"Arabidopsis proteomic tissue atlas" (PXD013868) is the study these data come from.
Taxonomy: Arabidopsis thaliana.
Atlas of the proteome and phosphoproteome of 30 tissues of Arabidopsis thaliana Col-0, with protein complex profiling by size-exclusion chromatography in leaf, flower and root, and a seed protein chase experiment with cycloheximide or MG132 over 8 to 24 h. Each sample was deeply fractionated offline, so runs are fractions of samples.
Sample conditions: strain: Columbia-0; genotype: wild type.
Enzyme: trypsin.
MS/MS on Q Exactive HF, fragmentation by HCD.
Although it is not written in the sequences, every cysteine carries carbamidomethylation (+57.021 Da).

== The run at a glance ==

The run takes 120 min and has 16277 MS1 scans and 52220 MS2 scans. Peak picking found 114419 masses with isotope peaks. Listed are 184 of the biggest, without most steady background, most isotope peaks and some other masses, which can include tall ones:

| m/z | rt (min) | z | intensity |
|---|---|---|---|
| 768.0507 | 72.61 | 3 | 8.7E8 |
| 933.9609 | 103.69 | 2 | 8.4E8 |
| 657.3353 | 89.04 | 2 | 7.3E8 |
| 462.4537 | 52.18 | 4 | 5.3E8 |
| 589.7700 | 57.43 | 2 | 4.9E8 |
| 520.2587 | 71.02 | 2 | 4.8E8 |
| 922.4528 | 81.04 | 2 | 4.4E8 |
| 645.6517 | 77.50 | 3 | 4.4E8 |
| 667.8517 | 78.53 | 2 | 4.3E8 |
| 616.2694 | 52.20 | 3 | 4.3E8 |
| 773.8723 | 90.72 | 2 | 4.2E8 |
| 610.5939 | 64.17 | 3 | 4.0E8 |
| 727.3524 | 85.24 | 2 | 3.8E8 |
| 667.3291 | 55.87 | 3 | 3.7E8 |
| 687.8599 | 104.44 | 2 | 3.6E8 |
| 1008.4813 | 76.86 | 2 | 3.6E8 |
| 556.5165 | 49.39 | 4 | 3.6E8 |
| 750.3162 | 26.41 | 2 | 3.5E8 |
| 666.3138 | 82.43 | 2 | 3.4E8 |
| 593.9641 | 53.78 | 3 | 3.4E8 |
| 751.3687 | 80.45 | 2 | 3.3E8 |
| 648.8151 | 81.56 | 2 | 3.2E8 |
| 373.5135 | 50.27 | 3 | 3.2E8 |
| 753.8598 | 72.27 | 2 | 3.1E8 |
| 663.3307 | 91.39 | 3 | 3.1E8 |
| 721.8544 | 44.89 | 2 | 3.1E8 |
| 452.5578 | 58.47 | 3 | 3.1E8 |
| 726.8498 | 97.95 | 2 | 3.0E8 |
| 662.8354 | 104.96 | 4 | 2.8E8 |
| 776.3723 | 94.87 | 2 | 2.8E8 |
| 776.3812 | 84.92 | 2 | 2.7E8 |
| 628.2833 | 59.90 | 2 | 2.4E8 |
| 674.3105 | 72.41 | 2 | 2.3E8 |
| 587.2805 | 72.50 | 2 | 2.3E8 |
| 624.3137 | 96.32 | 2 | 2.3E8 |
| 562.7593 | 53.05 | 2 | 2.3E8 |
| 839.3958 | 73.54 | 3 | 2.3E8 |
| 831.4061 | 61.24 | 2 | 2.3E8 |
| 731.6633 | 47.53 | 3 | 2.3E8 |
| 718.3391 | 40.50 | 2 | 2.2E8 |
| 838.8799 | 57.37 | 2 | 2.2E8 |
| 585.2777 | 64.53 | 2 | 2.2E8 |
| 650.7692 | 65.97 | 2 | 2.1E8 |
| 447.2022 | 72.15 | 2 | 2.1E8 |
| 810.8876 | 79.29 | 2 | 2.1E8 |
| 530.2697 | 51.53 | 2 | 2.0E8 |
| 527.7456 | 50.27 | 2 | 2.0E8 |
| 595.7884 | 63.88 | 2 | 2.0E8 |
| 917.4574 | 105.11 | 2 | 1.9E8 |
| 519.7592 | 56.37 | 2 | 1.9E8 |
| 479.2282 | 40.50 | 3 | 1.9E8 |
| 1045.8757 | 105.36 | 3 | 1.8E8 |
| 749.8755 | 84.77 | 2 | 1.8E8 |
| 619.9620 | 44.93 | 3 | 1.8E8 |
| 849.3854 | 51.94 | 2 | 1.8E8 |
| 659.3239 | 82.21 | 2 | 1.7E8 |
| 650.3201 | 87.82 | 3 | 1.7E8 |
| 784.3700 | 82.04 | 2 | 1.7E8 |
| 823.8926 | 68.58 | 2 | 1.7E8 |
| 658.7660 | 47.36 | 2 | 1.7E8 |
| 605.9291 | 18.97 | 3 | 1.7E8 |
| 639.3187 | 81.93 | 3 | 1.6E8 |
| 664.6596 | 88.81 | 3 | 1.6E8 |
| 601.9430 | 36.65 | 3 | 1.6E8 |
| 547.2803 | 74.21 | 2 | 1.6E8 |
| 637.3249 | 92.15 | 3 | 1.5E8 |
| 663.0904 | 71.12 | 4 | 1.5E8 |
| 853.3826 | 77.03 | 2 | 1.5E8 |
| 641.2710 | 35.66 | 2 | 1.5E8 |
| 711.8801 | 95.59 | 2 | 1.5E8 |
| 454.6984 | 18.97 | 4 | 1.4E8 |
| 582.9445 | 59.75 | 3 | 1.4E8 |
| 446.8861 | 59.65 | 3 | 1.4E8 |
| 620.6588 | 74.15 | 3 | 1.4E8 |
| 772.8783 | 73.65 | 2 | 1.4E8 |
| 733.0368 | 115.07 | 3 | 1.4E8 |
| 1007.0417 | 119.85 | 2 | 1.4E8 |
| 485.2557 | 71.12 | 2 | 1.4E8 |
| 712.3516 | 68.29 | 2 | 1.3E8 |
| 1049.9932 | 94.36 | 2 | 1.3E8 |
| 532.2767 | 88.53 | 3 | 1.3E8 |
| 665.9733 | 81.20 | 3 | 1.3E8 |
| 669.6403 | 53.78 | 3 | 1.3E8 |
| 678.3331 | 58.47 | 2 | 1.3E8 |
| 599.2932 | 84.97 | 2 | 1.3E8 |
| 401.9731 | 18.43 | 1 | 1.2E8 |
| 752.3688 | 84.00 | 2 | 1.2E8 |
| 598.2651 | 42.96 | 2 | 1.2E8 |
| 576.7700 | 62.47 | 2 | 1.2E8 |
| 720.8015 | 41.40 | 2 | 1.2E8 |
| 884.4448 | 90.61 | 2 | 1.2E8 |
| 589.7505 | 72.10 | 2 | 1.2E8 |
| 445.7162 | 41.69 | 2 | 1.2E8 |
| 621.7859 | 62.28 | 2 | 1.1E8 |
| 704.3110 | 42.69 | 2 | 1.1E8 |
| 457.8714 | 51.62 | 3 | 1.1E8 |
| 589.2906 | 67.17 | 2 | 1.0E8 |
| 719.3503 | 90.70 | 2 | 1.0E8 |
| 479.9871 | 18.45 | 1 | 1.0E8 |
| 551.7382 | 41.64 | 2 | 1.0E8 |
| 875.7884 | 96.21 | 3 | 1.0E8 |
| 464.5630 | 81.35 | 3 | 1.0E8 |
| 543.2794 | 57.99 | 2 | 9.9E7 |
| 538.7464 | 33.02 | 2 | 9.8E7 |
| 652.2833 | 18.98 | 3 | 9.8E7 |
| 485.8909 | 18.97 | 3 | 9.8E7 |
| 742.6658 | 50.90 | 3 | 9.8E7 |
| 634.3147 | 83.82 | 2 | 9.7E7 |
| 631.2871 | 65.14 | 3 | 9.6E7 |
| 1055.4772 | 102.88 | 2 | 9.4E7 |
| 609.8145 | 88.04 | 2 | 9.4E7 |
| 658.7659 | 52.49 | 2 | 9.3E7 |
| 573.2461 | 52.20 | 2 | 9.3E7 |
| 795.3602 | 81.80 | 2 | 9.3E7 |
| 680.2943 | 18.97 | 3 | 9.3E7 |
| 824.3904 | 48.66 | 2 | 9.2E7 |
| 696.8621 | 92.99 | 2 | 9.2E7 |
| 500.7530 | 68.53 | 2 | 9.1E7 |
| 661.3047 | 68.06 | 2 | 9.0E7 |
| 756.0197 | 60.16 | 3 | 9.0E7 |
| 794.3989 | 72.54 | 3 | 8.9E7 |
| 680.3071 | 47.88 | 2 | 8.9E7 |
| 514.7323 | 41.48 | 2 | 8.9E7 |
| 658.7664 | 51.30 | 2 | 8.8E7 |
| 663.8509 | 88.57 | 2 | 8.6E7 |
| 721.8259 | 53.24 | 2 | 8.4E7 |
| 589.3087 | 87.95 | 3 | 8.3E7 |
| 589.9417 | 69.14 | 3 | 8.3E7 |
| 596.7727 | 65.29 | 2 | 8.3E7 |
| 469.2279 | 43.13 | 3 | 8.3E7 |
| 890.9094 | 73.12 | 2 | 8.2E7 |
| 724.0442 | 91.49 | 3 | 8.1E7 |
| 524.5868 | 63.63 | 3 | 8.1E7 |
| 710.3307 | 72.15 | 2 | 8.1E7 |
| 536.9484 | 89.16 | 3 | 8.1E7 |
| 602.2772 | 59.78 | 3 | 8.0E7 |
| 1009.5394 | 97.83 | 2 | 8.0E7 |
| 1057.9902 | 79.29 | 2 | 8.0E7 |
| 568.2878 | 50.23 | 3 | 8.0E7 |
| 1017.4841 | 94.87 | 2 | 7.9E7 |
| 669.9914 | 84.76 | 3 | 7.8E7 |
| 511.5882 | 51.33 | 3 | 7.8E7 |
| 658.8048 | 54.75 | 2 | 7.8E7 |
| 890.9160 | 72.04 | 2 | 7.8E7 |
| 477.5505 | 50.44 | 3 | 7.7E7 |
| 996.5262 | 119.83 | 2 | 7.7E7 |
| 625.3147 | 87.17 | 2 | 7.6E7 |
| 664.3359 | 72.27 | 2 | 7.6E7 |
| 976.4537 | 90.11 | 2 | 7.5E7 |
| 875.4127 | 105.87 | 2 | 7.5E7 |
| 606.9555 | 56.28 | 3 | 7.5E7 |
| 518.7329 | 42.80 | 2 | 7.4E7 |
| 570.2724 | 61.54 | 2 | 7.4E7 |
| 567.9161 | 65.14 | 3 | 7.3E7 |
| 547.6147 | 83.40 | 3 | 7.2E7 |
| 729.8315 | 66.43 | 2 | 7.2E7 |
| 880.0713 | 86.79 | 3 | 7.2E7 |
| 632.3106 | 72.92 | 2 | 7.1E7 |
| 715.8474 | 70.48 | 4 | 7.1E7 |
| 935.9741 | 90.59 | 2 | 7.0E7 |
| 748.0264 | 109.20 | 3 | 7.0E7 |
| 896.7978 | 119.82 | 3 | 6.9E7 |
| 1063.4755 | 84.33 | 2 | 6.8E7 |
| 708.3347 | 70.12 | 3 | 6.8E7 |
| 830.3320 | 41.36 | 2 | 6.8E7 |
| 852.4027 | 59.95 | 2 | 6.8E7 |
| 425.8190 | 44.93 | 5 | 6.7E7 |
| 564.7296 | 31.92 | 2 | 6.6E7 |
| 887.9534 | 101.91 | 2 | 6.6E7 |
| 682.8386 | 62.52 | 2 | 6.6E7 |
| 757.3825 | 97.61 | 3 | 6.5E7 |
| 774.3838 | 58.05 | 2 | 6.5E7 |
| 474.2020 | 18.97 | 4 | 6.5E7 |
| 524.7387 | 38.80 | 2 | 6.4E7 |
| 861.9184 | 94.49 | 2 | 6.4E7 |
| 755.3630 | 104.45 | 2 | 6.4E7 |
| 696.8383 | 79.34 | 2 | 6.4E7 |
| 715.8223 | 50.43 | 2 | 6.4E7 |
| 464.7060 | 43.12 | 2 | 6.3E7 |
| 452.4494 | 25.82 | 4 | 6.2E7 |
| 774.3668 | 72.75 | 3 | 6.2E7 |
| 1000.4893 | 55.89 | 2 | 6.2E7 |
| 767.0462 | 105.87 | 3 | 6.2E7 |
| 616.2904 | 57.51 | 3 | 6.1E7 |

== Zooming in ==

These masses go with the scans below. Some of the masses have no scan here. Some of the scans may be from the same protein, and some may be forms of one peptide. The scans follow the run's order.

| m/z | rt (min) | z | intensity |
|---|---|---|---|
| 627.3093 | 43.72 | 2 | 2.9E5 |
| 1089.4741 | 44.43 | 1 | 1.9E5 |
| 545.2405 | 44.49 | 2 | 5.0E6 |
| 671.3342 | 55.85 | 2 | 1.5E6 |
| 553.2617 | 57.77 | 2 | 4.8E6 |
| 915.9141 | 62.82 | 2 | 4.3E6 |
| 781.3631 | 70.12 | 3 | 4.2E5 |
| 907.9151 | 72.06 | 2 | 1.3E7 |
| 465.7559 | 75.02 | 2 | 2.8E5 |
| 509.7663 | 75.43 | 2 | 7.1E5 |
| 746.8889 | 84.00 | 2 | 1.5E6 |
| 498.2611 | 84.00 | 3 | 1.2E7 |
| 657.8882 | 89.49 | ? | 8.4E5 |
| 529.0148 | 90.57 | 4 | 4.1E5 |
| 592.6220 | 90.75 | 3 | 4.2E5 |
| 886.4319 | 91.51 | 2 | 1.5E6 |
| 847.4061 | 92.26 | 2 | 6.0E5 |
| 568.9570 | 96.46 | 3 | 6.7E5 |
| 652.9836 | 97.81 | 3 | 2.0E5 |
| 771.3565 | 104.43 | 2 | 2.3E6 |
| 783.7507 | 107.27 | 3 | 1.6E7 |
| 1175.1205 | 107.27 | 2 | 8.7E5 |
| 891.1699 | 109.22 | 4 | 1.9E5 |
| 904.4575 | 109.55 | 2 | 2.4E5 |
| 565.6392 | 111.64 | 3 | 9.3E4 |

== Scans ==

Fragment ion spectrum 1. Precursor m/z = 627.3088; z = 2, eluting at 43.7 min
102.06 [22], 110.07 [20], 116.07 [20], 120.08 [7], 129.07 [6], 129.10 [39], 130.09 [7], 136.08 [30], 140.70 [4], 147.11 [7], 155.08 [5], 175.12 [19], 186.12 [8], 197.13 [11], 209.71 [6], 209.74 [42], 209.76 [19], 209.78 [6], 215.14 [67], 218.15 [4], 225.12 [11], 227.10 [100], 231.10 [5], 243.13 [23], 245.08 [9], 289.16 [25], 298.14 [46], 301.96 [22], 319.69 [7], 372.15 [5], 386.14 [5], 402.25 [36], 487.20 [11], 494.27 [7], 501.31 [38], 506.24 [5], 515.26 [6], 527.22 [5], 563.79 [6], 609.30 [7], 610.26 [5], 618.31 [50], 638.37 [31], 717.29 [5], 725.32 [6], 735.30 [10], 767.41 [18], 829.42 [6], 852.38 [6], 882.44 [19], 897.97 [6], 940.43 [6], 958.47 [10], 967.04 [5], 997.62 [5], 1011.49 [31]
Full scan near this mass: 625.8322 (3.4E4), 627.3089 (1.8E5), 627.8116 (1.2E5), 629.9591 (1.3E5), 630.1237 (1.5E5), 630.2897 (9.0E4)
Proposed peptide: ELEDEHVLNR
Conf.: 99%
Runners-up: none in contention
Protein: RING/U-box superfamily protein (At5g04460, F4JWA1)
Peak labels: 102.06 a1, 110.07 immonium H, 175.12 y1, 215.14 a2, 225.12 b2-H2O, 243.13 b2, 245.08 int ED, 289.16 y2, 319.69 y5^2, 402.25 y3, 487.20 b4, 501.31 y4, 506.24 y8^2, 618.31 parent-H2O^2, 638.37 y5, 735.30 b6-H2O, 767.41 y6, 852.38 b7, 882.44 y7, 1011.49 y8

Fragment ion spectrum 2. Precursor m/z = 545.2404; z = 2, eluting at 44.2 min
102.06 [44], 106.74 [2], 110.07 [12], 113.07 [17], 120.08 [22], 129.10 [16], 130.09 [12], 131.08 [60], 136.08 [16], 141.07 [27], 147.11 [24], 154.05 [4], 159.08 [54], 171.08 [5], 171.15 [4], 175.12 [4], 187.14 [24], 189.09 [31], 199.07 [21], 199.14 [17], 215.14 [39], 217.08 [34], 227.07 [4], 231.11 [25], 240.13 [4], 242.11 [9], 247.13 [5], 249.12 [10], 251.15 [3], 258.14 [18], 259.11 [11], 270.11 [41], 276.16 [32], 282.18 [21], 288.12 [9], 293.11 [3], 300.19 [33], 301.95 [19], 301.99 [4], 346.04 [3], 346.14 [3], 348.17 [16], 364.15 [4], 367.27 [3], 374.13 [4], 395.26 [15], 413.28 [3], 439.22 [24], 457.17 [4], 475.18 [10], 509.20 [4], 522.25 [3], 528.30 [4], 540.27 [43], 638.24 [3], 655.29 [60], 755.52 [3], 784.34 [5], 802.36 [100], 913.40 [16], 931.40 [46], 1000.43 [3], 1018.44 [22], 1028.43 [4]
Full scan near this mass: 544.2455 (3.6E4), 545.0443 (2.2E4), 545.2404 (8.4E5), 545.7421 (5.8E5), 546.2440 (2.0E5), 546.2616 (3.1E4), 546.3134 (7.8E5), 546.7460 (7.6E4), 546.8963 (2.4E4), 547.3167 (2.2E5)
Proposed peptide: ASEFDTYEK
Conf.: 99%
Runners-up: none in contention
Protein: Flavin-containing monooxygenase FMO GS-OX2 (FMOGS-OX2, Q94K43)
Peak labels: 102.06 immonium E, 120.08 immonium F, 129.10 y1-H2O, 130.09 y1-NH3, 131.08 a2, 136.08 immonium Y, 141.07 b2-H2O, 147.11 y1, 159.08 b2, 189.09 int SE-CO, 199.07 int SE-H2O, 217.08 int SE, 258.14 y2-H2O, 270.11 b3-H2O, 276.16 y2, 288.12 b3, 346.14 int SEF-H2O, 364.15 int SEF, 439.22 y3, 522.25 y4-H2O, 540.27 y4, 655.29 y5, 784.34 y6-H2O, 802.36 y6, 913.40 y7-H2O, 931.40 y7, 1000.43 y8-H2O, 1018.44 y8

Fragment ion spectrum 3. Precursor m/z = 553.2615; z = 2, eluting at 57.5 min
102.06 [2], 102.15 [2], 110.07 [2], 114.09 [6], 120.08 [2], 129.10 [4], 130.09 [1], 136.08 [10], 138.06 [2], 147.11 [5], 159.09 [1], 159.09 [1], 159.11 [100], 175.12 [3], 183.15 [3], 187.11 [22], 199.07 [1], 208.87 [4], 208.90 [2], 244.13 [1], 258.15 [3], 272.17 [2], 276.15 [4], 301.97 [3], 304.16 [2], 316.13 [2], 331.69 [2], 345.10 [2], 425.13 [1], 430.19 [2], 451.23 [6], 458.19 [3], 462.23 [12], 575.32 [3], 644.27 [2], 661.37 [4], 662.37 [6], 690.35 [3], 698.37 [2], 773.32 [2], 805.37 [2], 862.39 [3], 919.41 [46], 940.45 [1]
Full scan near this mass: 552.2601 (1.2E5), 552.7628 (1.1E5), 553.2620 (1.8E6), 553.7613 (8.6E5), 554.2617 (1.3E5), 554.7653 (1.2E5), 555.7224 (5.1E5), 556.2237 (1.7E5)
Proposed peptide: SVGGDDIWEK
Conf.: 99%
Runners-up: none in contention
Protein: Threonine--tRNA ligase, chloroplastic/mitochondrial 2 (EMB2761, F4IFC5)
Peak labels: 102.06 immonium E, 129.10 y1-H2O, 130.09 y1-NH3, 147.11 y1, 159.09 immonium W, 159.11 a2, 187.11 b2, 244.13 b3, 258.15 y2-H2O, 276.15 y2, 316.13 int WE, 345.10 int GGDD, 462.23 y3, 575.32 y4, 690.35 y5, 805.37 y6, 862.39 y7, 919.41 y8

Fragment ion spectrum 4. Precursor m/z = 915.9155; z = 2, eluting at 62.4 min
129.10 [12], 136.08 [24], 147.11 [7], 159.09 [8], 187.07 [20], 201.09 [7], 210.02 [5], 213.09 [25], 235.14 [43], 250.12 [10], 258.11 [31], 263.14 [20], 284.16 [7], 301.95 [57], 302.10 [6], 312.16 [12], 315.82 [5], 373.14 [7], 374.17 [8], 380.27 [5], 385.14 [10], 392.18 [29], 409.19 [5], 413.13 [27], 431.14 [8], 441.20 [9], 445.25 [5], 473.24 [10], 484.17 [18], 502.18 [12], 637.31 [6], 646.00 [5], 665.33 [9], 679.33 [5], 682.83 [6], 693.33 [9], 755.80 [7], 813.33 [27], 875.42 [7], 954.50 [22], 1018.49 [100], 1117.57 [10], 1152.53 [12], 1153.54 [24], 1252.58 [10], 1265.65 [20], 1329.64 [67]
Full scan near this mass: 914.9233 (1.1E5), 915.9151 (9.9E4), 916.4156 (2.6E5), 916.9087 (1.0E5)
Proposed peptide: EDGEAPDVPLDNAVM[+15.9949]SR
Conf.: 90%
Runners-up: none in contention
Protein: Calcium-dependent protein kinase 34 (CPK34, Q3E9C0) (or a close relative)
Peak labels: 258.11 int GEA, 302.10 b3, 312.16 int PDV, 373.14 int DGEA, 409.19 y3, 413.13 b4-H2O, 431.14 b4, 484.17 b5-H2O, 502.18 b5, 665.33 y12^2, 693.33 y6, 813.33 b8, 954.50 y9-CH4SO, 1018.49 y9, 1117.57 y10, 1265.65 y12-CH4SO, 1329.64 y12

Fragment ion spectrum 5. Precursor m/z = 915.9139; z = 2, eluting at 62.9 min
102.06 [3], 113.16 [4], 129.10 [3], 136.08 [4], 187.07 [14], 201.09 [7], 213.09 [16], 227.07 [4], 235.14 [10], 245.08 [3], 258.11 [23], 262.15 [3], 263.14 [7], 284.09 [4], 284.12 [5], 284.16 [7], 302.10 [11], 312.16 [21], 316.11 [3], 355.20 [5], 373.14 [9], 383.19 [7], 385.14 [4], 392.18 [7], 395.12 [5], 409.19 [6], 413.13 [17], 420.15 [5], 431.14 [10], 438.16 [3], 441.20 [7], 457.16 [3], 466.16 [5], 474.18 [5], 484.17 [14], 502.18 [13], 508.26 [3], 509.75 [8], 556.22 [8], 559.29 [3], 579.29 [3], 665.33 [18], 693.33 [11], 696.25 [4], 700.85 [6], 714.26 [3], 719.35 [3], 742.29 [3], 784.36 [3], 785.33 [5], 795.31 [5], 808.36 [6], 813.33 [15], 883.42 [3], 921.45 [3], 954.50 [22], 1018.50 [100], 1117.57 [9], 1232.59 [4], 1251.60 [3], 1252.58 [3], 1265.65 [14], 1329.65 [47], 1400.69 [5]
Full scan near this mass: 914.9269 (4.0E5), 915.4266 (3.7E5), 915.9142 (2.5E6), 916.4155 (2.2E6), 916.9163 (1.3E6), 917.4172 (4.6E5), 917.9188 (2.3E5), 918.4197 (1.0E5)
Same precursor as scan 4. The peaks in common include that scan's b5, b8, y3, y6, y9, y10, y12 and y12^2.
Proposed peptide: EDGEAPDVPLDNAVM[+15.9949]SR
Conf.: 99%
Runners-up: none in contention
Protein: Calcium-dependent protein kinase 34 (CPK34, Q3E9C0) (or a close relative)
Peak labels: 102.06 a1, 187.07 int GE, 201.09 int EA, 213.09 int PD, 227.07 b2-H2O, 245.08 b2, 258.11 int GEA, 262.15 y2, 284.09 b3-H2O, 284.12 int APD, 302.10 b3, 312.16 int PDV, 373.14 int DGEA, 383.19 int APDV, 409.19 y3, 413.13 b4-H2O, 431.14 b4, 474.18 a5, 484.17 b5-H2O, 502.18 b5, 508.26 y4, 509.75 y9^2, 559.29 y10^2, 579.29 y5, 665.33 y12^2, 693.33 y6, 696.25 b7-H2O, 700.85 y13^2, 714.26 b7, 785.33 a8, 795.31 b8-H2O, 808.36 y7, 813.33 b8, 921.45 y8, 954.50 y9-CH4SO, 1018.50 y9, 1117.57 y10, 1232.59 y11, 1265.65 y12-CH4SO, 1329.65 y12, 1400.69 y13

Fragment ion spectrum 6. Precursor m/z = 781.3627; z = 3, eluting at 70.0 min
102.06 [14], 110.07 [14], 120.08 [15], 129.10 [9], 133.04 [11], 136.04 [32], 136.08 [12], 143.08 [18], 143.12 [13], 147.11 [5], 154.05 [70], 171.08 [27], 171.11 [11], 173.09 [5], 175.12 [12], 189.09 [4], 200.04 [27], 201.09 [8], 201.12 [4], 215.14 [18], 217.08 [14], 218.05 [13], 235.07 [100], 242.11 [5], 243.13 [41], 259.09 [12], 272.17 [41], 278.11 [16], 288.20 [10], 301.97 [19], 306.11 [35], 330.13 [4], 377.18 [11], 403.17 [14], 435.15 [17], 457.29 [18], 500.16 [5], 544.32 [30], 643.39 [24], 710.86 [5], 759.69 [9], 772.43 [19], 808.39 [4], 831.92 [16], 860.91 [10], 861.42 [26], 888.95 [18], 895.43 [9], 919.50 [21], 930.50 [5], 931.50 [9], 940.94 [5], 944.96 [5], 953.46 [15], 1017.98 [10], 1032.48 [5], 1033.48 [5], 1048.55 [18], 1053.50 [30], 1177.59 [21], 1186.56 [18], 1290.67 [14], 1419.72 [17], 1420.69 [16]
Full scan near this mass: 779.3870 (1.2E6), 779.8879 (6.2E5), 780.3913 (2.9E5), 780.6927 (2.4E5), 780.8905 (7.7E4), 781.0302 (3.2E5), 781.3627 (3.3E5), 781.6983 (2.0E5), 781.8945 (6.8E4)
Proposed peptide: SM[+15.9949]AEENGSVELEEFEVSGKPR via the M+2 peak
Conf.: 99%
Runners-up: none in contention
Protein: N(6)-adenosine-methyltransferase MT-A70-like (MTA, O82486)
Peak labels: 102.06 immonium E, 120.08 immonium F, 171.08 b2-CH4SO, 173.09 int AE-CO, 175.12 y1, 201.09 int AE, 215.14 int EL-CO, 235.07 b2, 242.11 b3-CH4SO, 243.13 int EL, 259.09 int EE, 272.17 y2, 278.11 a3, 306.11 b3, 330.13 int AEE, 435.15 b4, 457.29 y4, 544.32 y5, 643.39 y6, 772.43 y7, 831.92 y15^2, 888.95 y16^2, 919.50 y8, 944.96 y17-NH3^2, 953.46 y17^2, 1017.98 y18^2, 1048.55 y9, 1053.50 y19^2, 1177.59 y10, 1290.67 y11, 1419.72 y12

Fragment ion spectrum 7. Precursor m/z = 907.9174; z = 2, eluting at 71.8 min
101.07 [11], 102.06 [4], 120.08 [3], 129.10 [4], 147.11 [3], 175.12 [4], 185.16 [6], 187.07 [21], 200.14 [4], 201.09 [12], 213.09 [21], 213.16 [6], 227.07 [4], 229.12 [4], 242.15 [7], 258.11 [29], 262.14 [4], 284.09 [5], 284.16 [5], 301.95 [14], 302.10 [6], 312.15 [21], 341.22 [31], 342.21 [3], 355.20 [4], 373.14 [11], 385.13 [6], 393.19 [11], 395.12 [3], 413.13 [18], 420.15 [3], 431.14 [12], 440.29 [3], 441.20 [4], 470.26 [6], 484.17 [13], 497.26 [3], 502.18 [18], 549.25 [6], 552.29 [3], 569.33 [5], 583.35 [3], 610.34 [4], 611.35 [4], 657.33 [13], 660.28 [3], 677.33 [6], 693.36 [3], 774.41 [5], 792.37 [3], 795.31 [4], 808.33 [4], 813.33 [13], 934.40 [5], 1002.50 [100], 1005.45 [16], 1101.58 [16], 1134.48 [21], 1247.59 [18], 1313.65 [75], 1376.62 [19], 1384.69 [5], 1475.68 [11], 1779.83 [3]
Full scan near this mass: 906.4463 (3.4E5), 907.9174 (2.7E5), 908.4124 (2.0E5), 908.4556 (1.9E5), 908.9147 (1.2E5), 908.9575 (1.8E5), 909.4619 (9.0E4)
Against scan 5, this peptide measures about 15.99 Da lighter. Shared peaks include scan 5's b3, b4, b5 and b8. Moved by the same mass: scan 5's y3 to 393.19, y7 to 792.37, y9 to 1002.50, y10 to 1101.58, y12 to 1313.65.
Proposed peptide: EDGEAPDVPLDNAVMSR
Conf.: 99%
Runners-up: none in contention
Protein: Calcium-dependent protein kinase 34 (CPK34, Q3E9C0) (or a close relative)
Peak labels: 102.06 a1, 175.12 y1, 187.07 int GE, 201.09 int EA, 213.09 int PD, 227.07 b2-H2O, 229.12 int LD, 258.11 int GEA, 284.09 b3-H2O, 302.10 b3, 373.14 int DGEA, 393.19 y3, 413.13 b4-H2O, 431.14 b4, 484.17 b5-H2O, 502.18 b5, 657.33 y12^2, 792.37 y7, 795.31 b8-H2O, 813.33 b8, 1002.50 y9, 1005.45 b10-H2O, 1101.58 y10, 1313.65 y12, 1384.69 y13
Probable co-eluting peptide: VLQVEIEAEQQGTEDK/2 at m/z 908.45, with 147.11 y1, 213.16 b2, 262.14 y2, 341.22 b3, 440.29 b4, 549.25 y5, 569.33 b5, 1134.48 y10, 1376.62 y12

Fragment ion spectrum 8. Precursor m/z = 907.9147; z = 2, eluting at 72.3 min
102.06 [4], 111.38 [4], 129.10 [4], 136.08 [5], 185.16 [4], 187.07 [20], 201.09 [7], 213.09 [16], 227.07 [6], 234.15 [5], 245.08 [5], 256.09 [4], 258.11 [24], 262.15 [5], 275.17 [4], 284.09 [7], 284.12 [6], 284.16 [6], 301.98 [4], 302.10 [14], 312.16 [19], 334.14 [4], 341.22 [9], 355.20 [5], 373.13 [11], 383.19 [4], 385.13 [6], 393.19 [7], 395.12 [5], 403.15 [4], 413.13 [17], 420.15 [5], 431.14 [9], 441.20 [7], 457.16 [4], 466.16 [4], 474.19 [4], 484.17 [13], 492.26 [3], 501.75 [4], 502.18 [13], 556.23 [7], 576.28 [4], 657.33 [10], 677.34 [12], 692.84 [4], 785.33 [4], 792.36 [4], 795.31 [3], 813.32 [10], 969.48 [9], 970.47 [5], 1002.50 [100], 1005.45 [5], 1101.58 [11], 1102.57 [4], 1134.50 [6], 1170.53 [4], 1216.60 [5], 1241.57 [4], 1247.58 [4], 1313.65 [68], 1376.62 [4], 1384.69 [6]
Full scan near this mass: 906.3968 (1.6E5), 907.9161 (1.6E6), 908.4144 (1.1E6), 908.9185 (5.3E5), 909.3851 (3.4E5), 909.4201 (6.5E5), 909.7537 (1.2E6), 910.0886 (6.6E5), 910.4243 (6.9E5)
Same precursor as scan 7. Recurring here: scan 7's b8, y3, y7, y9, y10, y12, y12^2 and y13.
Proposed peptide: EDGEAPDVPLDNAVMSR
Conf.: 99%
Runners-up: none in contention
Protein: Calcium-dependent protein kinase 34 (CPK34, Q3E9C0) (or a close relative)
Peak labels: 102.06 a1, 187.07 int GE, 201.09 int EA, 213.09 int PD, 227.07 b2-H2O, 245.08 b2, 258.11 int GEA, 262.15 y2, 284.09 b3-H2O, 284.12 int APD, 302.10 b3, 312.16 int PDV, 373.13 int DGEA, 383.19 int APDV, 393.19 y3, 403.15 a4, 413.13 b4-H2O, 431.14 b4, 474.19 a5, 484.17 b5-H2O, 492.26 y4, 501.75 y9^2, 502.18 b5, 657.33 y12^2, 677.34 y6, 692.84 y13^2, 785.33 a8, 792.36 y7, 795.31 b8-H2O, 813.32 b8, 1002.50 y9, 1005.45 b10-H2O, 1101.58 y10, 1216.60 y11, 1313.65 y12, 1384.69 y13

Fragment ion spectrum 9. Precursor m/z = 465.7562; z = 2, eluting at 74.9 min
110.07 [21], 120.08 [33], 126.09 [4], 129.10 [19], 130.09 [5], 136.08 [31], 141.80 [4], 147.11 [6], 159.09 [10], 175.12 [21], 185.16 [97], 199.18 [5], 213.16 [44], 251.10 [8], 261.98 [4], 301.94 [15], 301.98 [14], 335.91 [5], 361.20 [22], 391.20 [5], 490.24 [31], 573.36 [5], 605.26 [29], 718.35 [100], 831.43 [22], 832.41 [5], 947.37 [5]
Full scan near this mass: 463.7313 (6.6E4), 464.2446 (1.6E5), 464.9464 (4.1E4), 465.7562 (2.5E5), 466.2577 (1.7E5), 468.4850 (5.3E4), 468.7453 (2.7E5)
Proposed peptide: VLLDEWR
Conf.: 99%
Runners-up: none in contention
Protein: Protein TRANSPARENT TESTA 9 (TT9, Q8W4P9)
Peak labels: 159.09 immonium W, 175.12 y1, 185.16 a2, 213.16 b2, 361.20 y2, 490.24 y3, 605.26 y4, 718.35 y5, 831.43 y6

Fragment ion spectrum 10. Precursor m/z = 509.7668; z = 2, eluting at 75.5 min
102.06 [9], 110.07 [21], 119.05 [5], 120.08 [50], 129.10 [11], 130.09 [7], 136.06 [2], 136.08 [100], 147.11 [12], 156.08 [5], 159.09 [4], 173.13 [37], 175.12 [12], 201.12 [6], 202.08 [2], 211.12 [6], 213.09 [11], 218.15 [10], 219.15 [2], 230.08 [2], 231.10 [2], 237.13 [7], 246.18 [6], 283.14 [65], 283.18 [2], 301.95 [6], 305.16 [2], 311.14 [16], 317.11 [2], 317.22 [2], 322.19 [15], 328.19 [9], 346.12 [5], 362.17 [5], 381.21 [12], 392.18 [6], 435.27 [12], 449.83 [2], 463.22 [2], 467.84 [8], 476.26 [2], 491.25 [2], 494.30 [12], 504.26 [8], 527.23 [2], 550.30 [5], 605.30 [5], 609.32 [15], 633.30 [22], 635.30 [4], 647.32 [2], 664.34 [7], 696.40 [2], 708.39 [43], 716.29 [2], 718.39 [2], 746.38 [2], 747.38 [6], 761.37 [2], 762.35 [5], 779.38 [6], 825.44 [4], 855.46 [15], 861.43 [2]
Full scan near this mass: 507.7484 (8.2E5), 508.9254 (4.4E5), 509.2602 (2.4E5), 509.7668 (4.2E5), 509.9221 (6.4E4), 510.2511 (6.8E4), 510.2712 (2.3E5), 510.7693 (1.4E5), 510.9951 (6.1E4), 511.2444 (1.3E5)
Proposed peptide: YFVDLYAK
Conf.: 99%
Runners-up: none in contention
Protein: Peroxidase 31 (PER31, Q9LHA7)
Peak labels: 120.08 immonium F, 129.10 y1-H2O, 130.09 y1-NH3, 136.08 immonium Y, 147.11 y1, 201.12 y2-NH3, 218.15 y2, 283.14 a2, 311.14 b2, 328.19 int VDL, 362.17 int FVD, 381.21 y3, 392.18 int DLY, 463.22 int DLYA, 491.25 int VDLY, 494.30 y4, 609.32 y5, 708.39 y6, 855.46 y7

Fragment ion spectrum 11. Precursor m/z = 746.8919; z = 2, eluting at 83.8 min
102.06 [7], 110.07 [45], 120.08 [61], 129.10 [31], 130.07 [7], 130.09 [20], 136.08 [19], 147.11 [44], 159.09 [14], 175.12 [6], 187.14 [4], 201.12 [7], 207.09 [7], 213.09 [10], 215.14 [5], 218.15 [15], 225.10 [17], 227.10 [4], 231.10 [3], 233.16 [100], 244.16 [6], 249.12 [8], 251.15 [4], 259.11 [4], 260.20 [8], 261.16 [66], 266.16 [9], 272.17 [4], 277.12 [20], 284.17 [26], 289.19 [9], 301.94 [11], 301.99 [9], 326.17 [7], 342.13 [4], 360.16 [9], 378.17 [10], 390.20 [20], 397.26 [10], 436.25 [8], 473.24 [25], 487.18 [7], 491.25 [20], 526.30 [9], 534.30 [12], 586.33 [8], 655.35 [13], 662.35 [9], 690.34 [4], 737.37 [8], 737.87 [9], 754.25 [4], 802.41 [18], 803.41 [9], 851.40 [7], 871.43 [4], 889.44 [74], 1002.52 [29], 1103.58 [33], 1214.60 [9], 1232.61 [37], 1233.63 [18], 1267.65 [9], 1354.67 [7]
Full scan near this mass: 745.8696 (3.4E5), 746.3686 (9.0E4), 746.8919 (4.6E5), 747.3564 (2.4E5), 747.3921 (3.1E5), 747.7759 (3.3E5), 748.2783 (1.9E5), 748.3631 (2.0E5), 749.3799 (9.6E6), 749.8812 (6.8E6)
Proposed peptide: LFETISFEELHK
Conf.: 99%
Runners-up: none in contention
Protein: Probable ethanolamine kinase (EMB1187, O81024)
Peak labels: 102.06 immonium E, 110.07 immonium H, 120.08 immonium F, 129.10 y1-H2O, 130.09 y1-NH3, 147.11 y1, 187.14 int TI-CO, 201.12 int IS, 213.09 int ET-H2O, 215.14 int TI, 231.10 int ET, 233.16 a2, 249.12 int FE-CO, 251.15 int LH, 259.11 int FE-H2O, 261.16 b2, 266.16 y2-H2O, 277.12 int FE, 284.17 y2, 360.16 int FET-H2O, 378.17 int FET, 390.20 b3, 397.26 y3, 473.24 b4-H2O, 491.25 b4, 526.30 y4, 586.33 b5-H2O, 655.35 y5, 690.34 y11^2, 737.87 parent-H2O^2, 802.41 y6, 871.43 y7-H2O, 889.44 y7, 1002.52 y8, 1103.58 y9, 1214.60 y10-H2O, 1232.61 y10

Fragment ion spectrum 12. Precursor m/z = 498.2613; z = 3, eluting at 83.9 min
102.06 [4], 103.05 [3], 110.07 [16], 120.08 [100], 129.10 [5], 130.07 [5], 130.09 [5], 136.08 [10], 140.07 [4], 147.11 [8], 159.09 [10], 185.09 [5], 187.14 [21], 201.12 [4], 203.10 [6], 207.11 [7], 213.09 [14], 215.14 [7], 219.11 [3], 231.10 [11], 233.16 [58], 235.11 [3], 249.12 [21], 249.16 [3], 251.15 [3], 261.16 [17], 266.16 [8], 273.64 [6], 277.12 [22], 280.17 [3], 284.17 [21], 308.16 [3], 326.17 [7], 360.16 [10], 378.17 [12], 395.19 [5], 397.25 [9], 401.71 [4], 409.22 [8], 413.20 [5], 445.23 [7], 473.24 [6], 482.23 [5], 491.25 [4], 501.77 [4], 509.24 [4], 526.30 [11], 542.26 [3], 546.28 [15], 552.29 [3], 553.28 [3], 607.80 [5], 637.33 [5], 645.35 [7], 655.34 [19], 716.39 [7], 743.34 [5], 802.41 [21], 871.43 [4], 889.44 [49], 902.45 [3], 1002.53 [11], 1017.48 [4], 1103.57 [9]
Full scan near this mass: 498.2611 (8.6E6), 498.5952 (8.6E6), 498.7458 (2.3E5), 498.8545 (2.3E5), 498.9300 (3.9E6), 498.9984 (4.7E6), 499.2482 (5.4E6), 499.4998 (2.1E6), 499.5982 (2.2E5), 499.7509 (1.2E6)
Same neutral mass as scan 11, at another charge and at about the same time. The peaks in common include that scan's y2, y3, y4, y5, y6, y7, y8 and y9.
Proposed peptide: LFETISFEELHK
Conf.: 99%
Runners-up: none in contention
Protein: Probable ethanolamine kinase (EMB1187, O81024)
Peak labels: 102.06 immonium E, 110.07 immonium H, 120.08 immonium F, 129.10 y1-H2O, 130.09 y1-NH3, 147.11 y1, 187.14 int TI-CO, 201.12 int IS, 203.10 int ET-CO, 207.11 int SF-CO, 213.09 int ET-H2O, 215.14 int TI, 231.10 int ET, 233.16 a2, 235.11 int SF, 249.12 int FE-CO, 251.15 int LH, 261.16 b2, 266.16 y2-H2O, 277.12 int FE, 284.17 y2, 360.16 int FET-H2O, 378.17 int FET, 397.25 y3, 401.71 y6^2, 445.23 y7^2, 473.24 b4-H2O, 491.25 b4, 501.77 y8^2, 526.30 y4, 552.29 y9^2, 607.80 y10-H2O^2, 637.33 y5-H2O, 655.34 y5, 802.41 y6, 871.43 y7-H2O, 889.44 y7, 1002.53 y8, 1103.57 y9
Probable co-eluting peptide: KSEHAFYLDWAVHSFR/4 at m/z 499.00, with 409.22 y3, 482.23 b4, 546.28 y4, 553.28 b5, 645.35 y5, 716.39 y6

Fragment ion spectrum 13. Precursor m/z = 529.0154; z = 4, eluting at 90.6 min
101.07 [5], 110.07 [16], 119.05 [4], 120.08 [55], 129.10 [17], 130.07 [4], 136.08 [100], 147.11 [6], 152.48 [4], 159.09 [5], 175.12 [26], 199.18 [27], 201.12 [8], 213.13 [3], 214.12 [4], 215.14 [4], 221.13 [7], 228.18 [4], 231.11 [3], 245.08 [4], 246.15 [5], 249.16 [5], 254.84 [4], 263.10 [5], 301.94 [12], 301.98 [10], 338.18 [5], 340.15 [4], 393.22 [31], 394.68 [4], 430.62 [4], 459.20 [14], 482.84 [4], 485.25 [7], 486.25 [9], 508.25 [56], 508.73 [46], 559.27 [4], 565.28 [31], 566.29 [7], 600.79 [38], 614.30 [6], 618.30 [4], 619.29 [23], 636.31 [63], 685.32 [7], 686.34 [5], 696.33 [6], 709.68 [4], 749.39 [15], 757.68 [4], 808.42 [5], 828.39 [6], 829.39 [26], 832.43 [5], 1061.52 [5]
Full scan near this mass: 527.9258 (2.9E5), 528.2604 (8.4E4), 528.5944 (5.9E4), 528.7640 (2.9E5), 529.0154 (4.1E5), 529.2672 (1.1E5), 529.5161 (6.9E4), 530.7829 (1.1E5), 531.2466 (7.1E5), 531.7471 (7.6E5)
Proposed peptide: RYPSHM[+15.9949]EVLAYLQDFAR via the M+1 peak
Conf.: 98%
Runners-up: none in contention
Protein: Flavin-containing monooxygenase FMO GS-OX2 (FMOGS-OX2, Q94K43)
Peak labels: 101.07 immonium Q, 110.07 immonium H, 120.08 immonium F, 136.08 immonium Y, 175.12 y1, 246.15 y2, 263.10 int DF, 393.22 y3, 394.68 b6^2, 459.20 b7^2, 508.25 y4, 508.73 b8^2, 565.28 b9^2, 600.79 b10^2, 618.30 y5-H2O, 619.29 y5-NH3, 636.31 y5, 749.39 y6

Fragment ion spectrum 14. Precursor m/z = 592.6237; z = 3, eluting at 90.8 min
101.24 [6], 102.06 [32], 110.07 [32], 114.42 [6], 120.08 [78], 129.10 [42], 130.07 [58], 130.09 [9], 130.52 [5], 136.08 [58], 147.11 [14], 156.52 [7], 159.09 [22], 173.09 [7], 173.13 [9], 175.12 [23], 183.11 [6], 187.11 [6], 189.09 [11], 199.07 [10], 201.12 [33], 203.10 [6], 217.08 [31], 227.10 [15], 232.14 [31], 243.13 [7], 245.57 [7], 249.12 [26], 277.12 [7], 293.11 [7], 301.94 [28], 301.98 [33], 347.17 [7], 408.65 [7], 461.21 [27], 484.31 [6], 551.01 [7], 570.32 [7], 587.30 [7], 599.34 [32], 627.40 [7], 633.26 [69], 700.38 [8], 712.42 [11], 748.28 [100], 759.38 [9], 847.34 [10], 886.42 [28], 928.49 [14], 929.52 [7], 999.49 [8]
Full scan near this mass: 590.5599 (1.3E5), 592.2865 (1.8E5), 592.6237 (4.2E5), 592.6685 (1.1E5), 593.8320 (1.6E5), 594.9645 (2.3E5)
Proposed peptide: DIKEIISEVDGDNDGR via the M+1 peak
Conf.: 99%
Runners-up: none in contention
Protein: Calcium-dependent protein kinase 34 (CPK34, Q3E9C0) (or a close relative)
Peak labels: 102.06 immonium E, 175.12 y1, 201.12 a2, 232.14 y2, 347.17 y3, 461.21 y4, 484.31 int IKEI, 599.34 b5, 633.26 y6, 712.42 b6, 748.28 y7, 847.34 y8, 928.49 b8

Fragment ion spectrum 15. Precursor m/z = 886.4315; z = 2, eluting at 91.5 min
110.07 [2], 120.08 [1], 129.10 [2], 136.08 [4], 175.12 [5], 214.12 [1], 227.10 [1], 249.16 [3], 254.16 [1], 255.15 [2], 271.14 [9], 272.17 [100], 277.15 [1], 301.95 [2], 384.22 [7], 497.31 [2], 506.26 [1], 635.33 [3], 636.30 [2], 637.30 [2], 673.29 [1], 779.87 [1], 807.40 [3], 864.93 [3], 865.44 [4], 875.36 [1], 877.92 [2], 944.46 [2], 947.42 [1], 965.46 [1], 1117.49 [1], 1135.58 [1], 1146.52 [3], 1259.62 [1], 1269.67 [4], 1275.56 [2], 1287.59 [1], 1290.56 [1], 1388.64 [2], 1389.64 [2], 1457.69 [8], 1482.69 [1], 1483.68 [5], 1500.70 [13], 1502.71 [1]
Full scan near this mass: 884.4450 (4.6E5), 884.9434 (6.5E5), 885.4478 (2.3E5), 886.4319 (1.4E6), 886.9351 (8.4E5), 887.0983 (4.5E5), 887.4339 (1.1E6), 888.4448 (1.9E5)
Proposed peptide: [+43.0058]-GLGLLESDHGLYSDPR
Conf.: 85%
Runners-up: another sequence or form, probability 15%
Protein: Peroxidase 31 (PER31, Q9LHA7)
Peak labels: 110.07 immonium H, 136.08 immonium Y, 175.12 y1, 214.12 b2, 249.16 int LY-CO, 254.16 y2-H2O, 255.15 y2-NH3, 271.14 b3, 272.17 y2, 277.15 int LY, 384.22 b4, 497.31 b5, 637.30 y5, 779.87 y14^2, 807.40 y7, 877.92 parent-NH3^2, 944.46 y8, 965.46 b9, 1135.58 b11, 1146.52 y10, 1275.56 y11, 1388.64 y12, 1389.64 y12 13C, 1482.69 b14-H2O, 1500.70 b14

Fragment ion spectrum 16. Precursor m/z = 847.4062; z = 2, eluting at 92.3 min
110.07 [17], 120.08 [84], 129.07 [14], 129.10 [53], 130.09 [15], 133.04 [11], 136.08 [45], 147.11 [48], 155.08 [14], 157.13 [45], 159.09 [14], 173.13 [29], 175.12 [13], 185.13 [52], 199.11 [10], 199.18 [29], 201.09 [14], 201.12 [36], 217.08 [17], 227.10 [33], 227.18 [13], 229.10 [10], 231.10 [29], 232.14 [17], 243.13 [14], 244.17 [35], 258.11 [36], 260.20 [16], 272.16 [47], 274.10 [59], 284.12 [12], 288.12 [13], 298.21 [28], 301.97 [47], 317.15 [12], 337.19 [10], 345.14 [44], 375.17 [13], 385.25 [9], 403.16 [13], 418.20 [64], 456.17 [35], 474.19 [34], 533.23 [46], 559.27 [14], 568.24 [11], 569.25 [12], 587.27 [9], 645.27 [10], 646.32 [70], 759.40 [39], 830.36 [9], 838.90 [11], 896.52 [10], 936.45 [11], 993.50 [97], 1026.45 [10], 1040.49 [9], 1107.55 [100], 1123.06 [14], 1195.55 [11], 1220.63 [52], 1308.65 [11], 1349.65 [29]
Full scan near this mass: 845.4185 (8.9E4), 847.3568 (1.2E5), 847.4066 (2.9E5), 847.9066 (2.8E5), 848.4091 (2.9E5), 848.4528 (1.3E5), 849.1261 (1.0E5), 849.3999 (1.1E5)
Proposed peptide: SEGAELNFSILDGEGR
Conf.: 99%
Runners-up: none in contention
Protein: Leucine--tRNA ligase, chloroplastic/mitochondrial (EMB2369, Q9XEA0)
Peak labels: 120.08 immonium F, 129.07 int GA, 173.13 int SI-CO, 175.12 y1, 199.18 int IL-CO, 201.09 int AE, 201.12 int SI, 217.08 b2, 227.18 int IL, 232.14 y2, 243.13 int EL, 258.11 int EGA, 274.10 b3, 317.15 a4, 345.14 b4, 418.20 y4, 456.17 b5-H2O, 474.19 b5, 533.23 y5, 569.25 b6-H2O, 587.27 b6, 646.32 y6, 759.40 y7, 830.36 b8-H2O, 838.90 parent-NH3^2, 993.50 y9, 1107.55 y10, 1220.63 y11, 1349.65 y12

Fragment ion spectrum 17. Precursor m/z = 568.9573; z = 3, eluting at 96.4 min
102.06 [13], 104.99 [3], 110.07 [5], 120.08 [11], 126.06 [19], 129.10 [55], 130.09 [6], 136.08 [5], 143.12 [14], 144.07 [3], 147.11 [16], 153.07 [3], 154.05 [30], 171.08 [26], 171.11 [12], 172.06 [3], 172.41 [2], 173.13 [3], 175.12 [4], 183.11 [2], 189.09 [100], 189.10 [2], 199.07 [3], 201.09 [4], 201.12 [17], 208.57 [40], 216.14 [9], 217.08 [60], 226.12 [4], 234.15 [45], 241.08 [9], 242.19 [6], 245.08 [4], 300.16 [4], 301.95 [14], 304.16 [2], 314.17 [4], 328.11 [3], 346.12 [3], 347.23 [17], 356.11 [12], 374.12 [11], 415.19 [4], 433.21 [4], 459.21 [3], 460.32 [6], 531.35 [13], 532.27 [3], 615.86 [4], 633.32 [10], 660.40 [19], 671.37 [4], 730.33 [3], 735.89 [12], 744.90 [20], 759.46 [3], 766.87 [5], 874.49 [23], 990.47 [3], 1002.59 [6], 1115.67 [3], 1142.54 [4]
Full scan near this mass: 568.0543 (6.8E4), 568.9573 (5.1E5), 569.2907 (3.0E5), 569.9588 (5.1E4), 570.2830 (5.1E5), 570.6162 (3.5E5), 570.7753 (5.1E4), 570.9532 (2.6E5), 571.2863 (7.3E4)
Proposed peptide: SEEEDLKDVEALLSK
Conf.: 99%
Runners-up: none in contention
Protein: N(6)-adenosine-methyltransferase MT-A70-like (MTA, O82486)
Peak labels: 102.06 immonium E, 129.10 y1-H2O, 130.09 y1-NH3, 147.11 y1, 173.13 int LS-CO, 183.11 int LS-H2O, 189.09 a2, 199.07 b2-H2O, 201.09 int EA, 201.12 int LS, 216.14 y2-H2O, 217.08 b2, 234.15 y2, 242.19 int LK, 245.08 int ED, 314.17 int EAL, 328.11 b3-H2O, 346.12 b3, 347.23 y3, 356.11 int EED-H2O, 374.12 int EED, 415.19 int DVEA, 460.32 y4, 531.35 y5, 615.86 y11^2, 660.40 y6, 671.37 y12-H2O^2, 735.89 y13-H2O^2, 744.90 y13^2, 759.46 y7, 874.49 y8, 1002.59 y9, 1115.67 y10
Probable co-eluting peptide: VAEAVDKDELTVEER/3 at m/z 568.29, with 171.11 b2, 175.12 y1, 300.16 b3, 304.16 y2, 433.21 y3, 532.27 y4, 633.32 y5

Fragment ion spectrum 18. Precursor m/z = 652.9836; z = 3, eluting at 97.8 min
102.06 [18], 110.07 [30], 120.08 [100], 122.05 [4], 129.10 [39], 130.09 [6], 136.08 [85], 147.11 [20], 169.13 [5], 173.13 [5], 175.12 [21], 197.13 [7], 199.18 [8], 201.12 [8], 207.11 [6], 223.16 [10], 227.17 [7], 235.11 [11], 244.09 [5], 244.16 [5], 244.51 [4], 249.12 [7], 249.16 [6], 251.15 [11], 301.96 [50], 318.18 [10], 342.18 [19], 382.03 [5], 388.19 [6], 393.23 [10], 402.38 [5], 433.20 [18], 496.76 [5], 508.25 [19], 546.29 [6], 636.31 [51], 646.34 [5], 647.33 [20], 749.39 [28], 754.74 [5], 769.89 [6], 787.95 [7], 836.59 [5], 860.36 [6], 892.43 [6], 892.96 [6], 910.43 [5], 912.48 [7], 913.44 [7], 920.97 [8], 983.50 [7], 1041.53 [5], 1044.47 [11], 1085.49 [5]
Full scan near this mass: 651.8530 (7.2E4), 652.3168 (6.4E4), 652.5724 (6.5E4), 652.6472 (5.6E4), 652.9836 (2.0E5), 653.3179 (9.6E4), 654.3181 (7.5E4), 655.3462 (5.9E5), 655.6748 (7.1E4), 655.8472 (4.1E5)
Proposed peptide: YPSHM[+15.9949]EVLAYLQDFAR via the M+1 peak
Conf.: 98%
Runners-up: none in contention
Protein: Flavin-containing monooxygenase FMO GS-OX2 (FMOGS-OX2, Q94K43)
Peak labels: 102.06 immonium E, 110.07 immonium H, 120.08 immonium F, 136.08 immonium Y, 175.12 y1, 207.11 int AY-CO, 235.11 int AY, 244.09 int QD, 393.23 y3, 508.25 y4, 636.31 y5, 749.39 y6, 860.36 b7, 983.50 y8, 1044.47 b9

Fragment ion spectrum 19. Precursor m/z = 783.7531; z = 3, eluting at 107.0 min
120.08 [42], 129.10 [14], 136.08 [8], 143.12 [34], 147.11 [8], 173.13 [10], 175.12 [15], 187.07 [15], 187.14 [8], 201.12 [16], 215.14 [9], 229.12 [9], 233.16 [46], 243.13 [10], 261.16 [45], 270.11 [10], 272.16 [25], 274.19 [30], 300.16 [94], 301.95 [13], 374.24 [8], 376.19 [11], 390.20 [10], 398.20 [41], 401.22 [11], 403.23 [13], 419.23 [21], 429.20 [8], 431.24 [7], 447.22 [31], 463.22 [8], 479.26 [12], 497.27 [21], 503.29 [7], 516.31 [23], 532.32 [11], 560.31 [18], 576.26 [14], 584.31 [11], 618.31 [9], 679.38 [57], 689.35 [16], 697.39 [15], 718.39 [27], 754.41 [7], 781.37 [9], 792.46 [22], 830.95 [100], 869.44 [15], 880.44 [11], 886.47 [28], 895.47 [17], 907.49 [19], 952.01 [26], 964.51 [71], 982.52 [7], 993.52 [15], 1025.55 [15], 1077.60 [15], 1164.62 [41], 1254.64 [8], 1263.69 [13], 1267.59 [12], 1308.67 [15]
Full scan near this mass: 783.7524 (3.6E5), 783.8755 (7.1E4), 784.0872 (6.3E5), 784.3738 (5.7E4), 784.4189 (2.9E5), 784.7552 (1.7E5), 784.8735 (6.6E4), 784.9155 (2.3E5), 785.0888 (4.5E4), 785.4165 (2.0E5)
Proposed peptide: ADLFLEPGDKVSIGDIYLEVR
Conf.: 99%
Runners-up: none in contention
Protein: Persulfide dioxygenase ETHE1 homolog, mitochondrial (GLY3, Q9C8L4)
Peak labels: 120.08 immonium F, 136.08 immonium Y, 173.13 int SI-CO, 175.12 y1, 187.07 b2, 201.12 int SI, 215.14 int LE-CO, 229.12 int DL, 233.16 int LF-CO, 243.13 int LE, 261.16 int LF, 270.11 int PGD, 272.16 a3, 274.19 y2, 300.16 b3, 374.24 int LFL, 376.19 int DLF, 390.20 int FLE, 398.20 int PGDK, 403.23 y3, 419.23 a4, 447.22 b4, 497.27 int PGDKV, 503.29 int LFLE, 516.31 y4, 532.32 a5, 560.31 b5, 584.31 b11-H2O^2, 679.38 y5, 689.35 b6, 792.46 y6, 830.95 y15^2, 886.47 y16-H2O^2, 895.47 y16^2, 907.49 y7, 952.01 y17^2, 964.51 y8, 1025.55 y18^2, 1077.60 y9, 1164.62 y10, 1254.64 b12-H2O, 1263.69 y11

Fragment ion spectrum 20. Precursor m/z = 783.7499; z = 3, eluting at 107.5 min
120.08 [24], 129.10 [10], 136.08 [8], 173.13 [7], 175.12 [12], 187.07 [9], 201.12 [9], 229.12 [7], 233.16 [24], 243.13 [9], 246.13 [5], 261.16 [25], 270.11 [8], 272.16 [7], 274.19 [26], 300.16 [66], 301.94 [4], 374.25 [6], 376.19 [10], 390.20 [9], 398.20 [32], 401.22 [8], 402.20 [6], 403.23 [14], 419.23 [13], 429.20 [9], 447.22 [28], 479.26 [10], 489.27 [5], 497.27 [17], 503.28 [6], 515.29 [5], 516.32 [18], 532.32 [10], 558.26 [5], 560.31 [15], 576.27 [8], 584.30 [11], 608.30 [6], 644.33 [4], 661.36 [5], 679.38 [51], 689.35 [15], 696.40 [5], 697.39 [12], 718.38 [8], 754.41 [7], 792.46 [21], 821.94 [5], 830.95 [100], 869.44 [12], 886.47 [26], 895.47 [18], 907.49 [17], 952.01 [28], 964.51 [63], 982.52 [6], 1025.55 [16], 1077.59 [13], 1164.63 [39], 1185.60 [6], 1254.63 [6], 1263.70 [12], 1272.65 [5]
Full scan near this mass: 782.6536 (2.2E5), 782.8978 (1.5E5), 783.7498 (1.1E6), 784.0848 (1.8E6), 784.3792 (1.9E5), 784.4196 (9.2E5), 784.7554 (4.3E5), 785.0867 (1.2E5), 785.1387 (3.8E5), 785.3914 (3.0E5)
Same precursor as scan 19. Shared peaks include scan 19's y8, y9, y10, y11, y15^2, y16^2, y17^2 and y18^2.
Proposed peptide: ADLFLEPGDKVSIGDIYLEVR
Conf.: 99%
Runners-up: none in contention
Protein: Persulfide dioxygenase ETHE1 homolog, mitochondrial (GLY3, Q9C8L4)
Peak labels: 120.08 immonium F, 136.08 immonium Y, 173.13 int SI-CO, 175.12 y1, 187.07 b2, 201.12 int SI, 229.12 int DL, 233.16 int LF-CO, 243.13 int LE, 261.16 int LF, 270.11 int PGD, 272.16 a3, 274.19 y2, 300.16 b3, 374.25 int LFL, 376.19 int DLF, 390.20 int FLE, 398.20 int PGDK, 403.23 y3, 419.23 a4, 447.22 b4, 489.27 int DLFL, 497.27 int PGDKV, 503.28 int LFLE, 516.32 y4, 532.32 a5, 560.31 b5, 584.30 b11-H2O^2, 661.36 y5-H2O, 679.38 y5, 689.35 b6, 696.40 y12^2, 792.46 y6, 821.94 y15-H2O^2, 830.95 y15^2, 886.47 y16-H2O^2, 895.47 y16^2, 907.49 y7, 952.01 y17^2, 964.51 y8, 1025.55 y18^2, 1077.59 y9, 1164.63 y10, 1254.63 b12-H2O, 1263.70 y11, 1272.65 b12

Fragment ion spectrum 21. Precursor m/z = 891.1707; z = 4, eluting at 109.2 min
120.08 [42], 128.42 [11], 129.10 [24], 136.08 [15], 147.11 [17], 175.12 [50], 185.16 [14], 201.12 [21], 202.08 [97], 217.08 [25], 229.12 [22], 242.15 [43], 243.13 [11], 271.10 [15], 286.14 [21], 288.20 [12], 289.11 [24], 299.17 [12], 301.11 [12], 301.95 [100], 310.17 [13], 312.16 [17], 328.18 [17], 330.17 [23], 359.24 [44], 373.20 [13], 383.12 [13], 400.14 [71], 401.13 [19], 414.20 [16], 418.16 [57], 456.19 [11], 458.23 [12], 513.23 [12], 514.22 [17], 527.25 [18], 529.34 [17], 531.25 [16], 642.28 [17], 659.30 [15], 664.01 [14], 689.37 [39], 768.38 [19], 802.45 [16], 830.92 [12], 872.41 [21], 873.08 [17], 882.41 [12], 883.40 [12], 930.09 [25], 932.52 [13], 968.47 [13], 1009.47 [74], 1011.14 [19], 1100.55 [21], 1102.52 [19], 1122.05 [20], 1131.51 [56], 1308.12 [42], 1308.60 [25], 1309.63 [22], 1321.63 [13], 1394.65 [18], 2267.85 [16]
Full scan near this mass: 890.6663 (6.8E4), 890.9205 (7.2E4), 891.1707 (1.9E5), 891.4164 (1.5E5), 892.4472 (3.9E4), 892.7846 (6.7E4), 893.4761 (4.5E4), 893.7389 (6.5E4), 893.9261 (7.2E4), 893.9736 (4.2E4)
Proposed peptide: SNSELGAIGDPSAVGPMHDQMHNLQMLEAAFYK via the M+3 peak
Conf.: 55%
Runners-up: SNSELGAIGDPSAVGPMHDQMHN[+0.9840]LQMLEAAFYK via the M+2 peak, probability 25%; SNSELGAIGDPSAVGPMHDQ[+0.9840]MHNLQMLEAAFYK via the M+2 peak, probability 5%
Protein: Similarity to transcription regulator (Q9FK48)
Peak labels for the leading candidate: 120.08 immonium F, 129.10 y1-H2O, 136.08 immonium Y, 147.11 y1, 202.08 b2, 242.15 int LGA, 271.10 b3-H2O, 286.14 int IGD, 289.11 b3, 299.17 int GAIG, 310.17 y2, 312.16 int SEL-H2O, 330.17 int SEL, 400.14 b4-H2O, 401.13 b4-NH3, 418.16 b4, 513.23 b5-H2O, 514.22 b5-NH3, 531.25 b5, 642.28 b7-NH3, 659.30 b7, 872.41 y23^3, 1011.14 b29^3, 1100.55 y9, 1102.52 y18^2, 1308.12 y23^2

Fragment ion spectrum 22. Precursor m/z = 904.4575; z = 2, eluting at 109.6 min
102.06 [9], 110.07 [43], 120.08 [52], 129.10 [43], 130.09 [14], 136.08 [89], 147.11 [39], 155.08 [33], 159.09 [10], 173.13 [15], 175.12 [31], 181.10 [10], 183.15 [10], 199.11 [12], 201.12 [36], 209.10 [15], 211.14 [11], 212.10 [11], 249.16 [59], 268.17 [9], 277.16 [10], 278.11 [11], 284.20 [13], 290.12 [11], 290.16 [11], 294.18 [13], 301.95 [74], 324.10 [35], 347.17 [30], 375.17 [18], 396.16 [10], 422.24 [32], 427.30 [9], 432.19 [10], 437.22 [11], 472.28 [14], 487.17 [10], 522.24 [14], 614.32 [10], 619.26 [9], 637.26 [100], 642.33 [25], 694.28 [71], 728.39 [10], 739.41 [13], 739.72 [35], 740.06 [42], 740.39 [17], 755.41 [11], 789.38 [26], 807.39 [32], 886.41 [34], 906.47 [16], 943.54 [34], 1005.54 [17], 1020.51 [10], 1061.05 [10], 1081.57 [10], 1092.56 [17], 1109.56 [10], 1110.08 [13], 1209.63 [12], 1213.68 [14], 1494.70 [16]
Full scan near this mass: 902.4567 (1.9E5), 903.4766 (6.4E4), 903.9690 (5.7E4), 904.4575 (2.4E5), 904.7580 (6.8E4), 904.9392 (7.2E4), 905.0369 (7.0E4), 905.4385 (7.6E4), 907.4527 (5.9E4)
Proposed peptide: ISIGTDESVVQEIFDR
Conf.: 99%
Runners-up: none in contention
Protein: Probable aminotransferase TAT3 (TAT3, Q9SK47)
Peak labels: 102.06 immonium E, 120.08 immonium F, 173.13 a2, 175.12 y1, 201.12 b2, 437.22 y3, 472.28 b5, 789.38 y6-H2O, 807.39 y6, 906.47 y7, 1005.54 y8, 1092.56 y9, 1494.70 y13

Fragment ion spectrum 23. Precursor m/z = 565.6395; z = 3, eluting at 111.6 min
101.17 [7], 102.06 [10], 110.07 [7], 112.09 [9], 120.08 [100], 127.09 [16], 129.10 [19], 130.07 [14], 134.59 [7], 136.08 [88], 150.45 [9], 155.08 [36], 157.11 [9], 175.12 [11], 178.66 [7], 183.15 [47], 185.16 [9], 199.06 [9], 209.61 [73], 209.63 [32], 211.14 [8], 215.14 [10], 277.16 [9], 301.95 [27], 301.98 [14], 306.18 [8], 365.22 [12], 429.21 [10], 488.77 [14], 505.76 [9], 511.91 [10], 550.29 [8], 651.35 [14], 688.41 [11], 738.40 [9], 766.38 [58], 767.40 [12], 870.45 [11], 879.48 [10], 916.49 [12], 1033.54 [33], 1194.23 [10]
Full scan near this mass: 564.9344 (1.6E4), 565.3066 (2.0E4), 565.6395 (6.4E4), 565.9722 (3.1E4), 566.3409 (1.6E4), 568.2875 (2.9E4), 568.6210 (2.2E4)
Proposed peptide: unidentified

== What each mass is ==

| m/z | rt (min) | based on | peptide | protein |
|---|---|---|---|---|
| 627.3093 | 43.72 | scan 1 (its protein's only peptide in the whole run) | ELEDEHVLNR | RING/U-box superfamily protein (F4JWA1) (rests on one peptide) |
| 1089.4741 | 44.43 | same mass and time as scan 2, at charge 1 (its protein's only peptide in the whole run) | ASEFDTYEK | FMOGS-OX2 (rests on one peptide) |
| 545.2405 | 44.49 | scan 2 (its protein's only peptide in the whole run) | ASEFDTYEK | FMOGS-OX2 (rests on one peptide) |
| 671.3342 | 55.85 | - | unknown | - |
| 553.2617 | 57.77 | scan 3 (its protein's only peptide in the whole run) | SVGGDDIWEK | EMB2761 (rests on one peptide) |
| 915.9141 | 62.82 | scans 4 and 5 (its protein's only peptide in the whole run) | EDGEAPDVPLDNAVM[+15.9949]SR | CPK34 (or a close relative) (rests on one peptide) |
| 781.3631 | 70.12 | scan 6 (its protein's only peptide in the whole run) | SM[+15.9949]AEENGSVELEEFEVSGKPR via the M+2 peak | MTA (rests on one peptide) |
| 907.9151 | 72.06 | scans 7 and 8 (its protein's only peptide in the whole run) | EDGEAPDVPLDNAVMSR | CPK34 (or a close relative) (rests on one peptide) |
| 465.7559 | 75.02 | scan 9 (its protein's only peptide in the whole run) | VLLDEWR | TT9 (rests on one peptide) |
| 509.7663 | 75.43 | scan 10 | YFVDLYAK | PER31 |
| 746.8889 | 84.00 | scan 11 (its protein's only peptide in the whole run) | LFETISFEELHK | EMB1187 (rests on one peptide) |
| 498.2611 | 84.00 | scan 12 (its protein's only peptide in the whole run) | LFETISFEELHK | EMB1187 (rests on one peptide) |
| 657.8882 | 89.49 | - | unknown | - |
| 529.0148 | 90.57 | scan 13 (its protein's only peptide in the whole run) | RYPSHM[+15.9949]EVLAYLQDFAR via the M+1 peak | FMOGS-OX2 (rests on one peptide) |
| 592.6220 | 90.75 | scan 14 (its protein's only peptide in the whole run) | DIKEIISEVDGDNDGR via the M+1 peak | CPK34 (or a close relative) (rests on one peptide) |
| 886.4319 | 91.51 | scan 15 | [+43.0058]-GLGLLESDHGLYSDPR | PER31 |
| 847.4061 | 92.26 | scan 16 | SEGAELNFSILDGEGR | EMB2369 |
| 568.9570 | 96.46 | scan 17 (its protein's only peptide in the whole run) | SEEEDLKDVEALLSK | MTA (rests on one peptide) |
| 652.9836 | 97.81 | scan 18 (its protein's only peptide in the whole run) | YPSHM[+15.9949]EVLAYLQDFAR via the M+1 peak | FMOGS-OX2 (rests on one peptide) |
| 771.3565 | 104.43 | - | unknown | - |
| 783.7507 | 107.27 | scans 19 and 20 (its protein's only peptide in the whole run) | ADLFLEPGDKVSIGDIYLEVR | GLY3 (rests on one peptide) |
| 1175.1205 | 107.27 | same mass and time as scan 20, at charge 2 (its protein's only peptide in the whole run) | ADLFLEPGDKVSIGDIYLEVR | GLY3 (rests on one peptide) |
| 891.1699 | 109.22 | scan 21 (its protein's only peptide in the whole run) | SNSELGAIGDPSAVGPMHDQMHNLQMLEAAFYK via the M+3 peak (uncertain) | Similarity to transcription regulator (Q9FK48) (rests on one peptide) |
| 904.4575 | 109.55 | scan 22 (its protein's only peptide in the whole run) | ISIGTDESVVQEIFDR | TAT3 (rests on one peptide) |
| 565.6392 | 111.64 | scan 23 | unknown | - |

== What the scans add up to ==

- Scans 2, 13 and 18: 3 peptides of Flavin-containing monooxygenase FMO GS-OX2 (FMOGS-OX2, Q94K43). These scans cover residues 106-122 and 236-244 of its 457 residues.
- Scans 4, 5, 7, 8 and 14: 2 peptides of Calcium-dependent protein kinase 34 (CPK34, Q3E9C0). These scans cover residues 328-344 and 480-495 of its 523 residues. Each could also come from a close relative.
- Scans 6 and 17: 2 peptides of N(6)-adenosine-methyltransferase MT-A70-like (MTA, O82486). These scans cover residues 181-201 and 312-326 of its 685 residues.
- Scans 10 and 15: 2 peptides of Peroxidase 31 (PER31, Q9LHA7). These scans cover residues 254-269 and 272-279 of its 316 residues.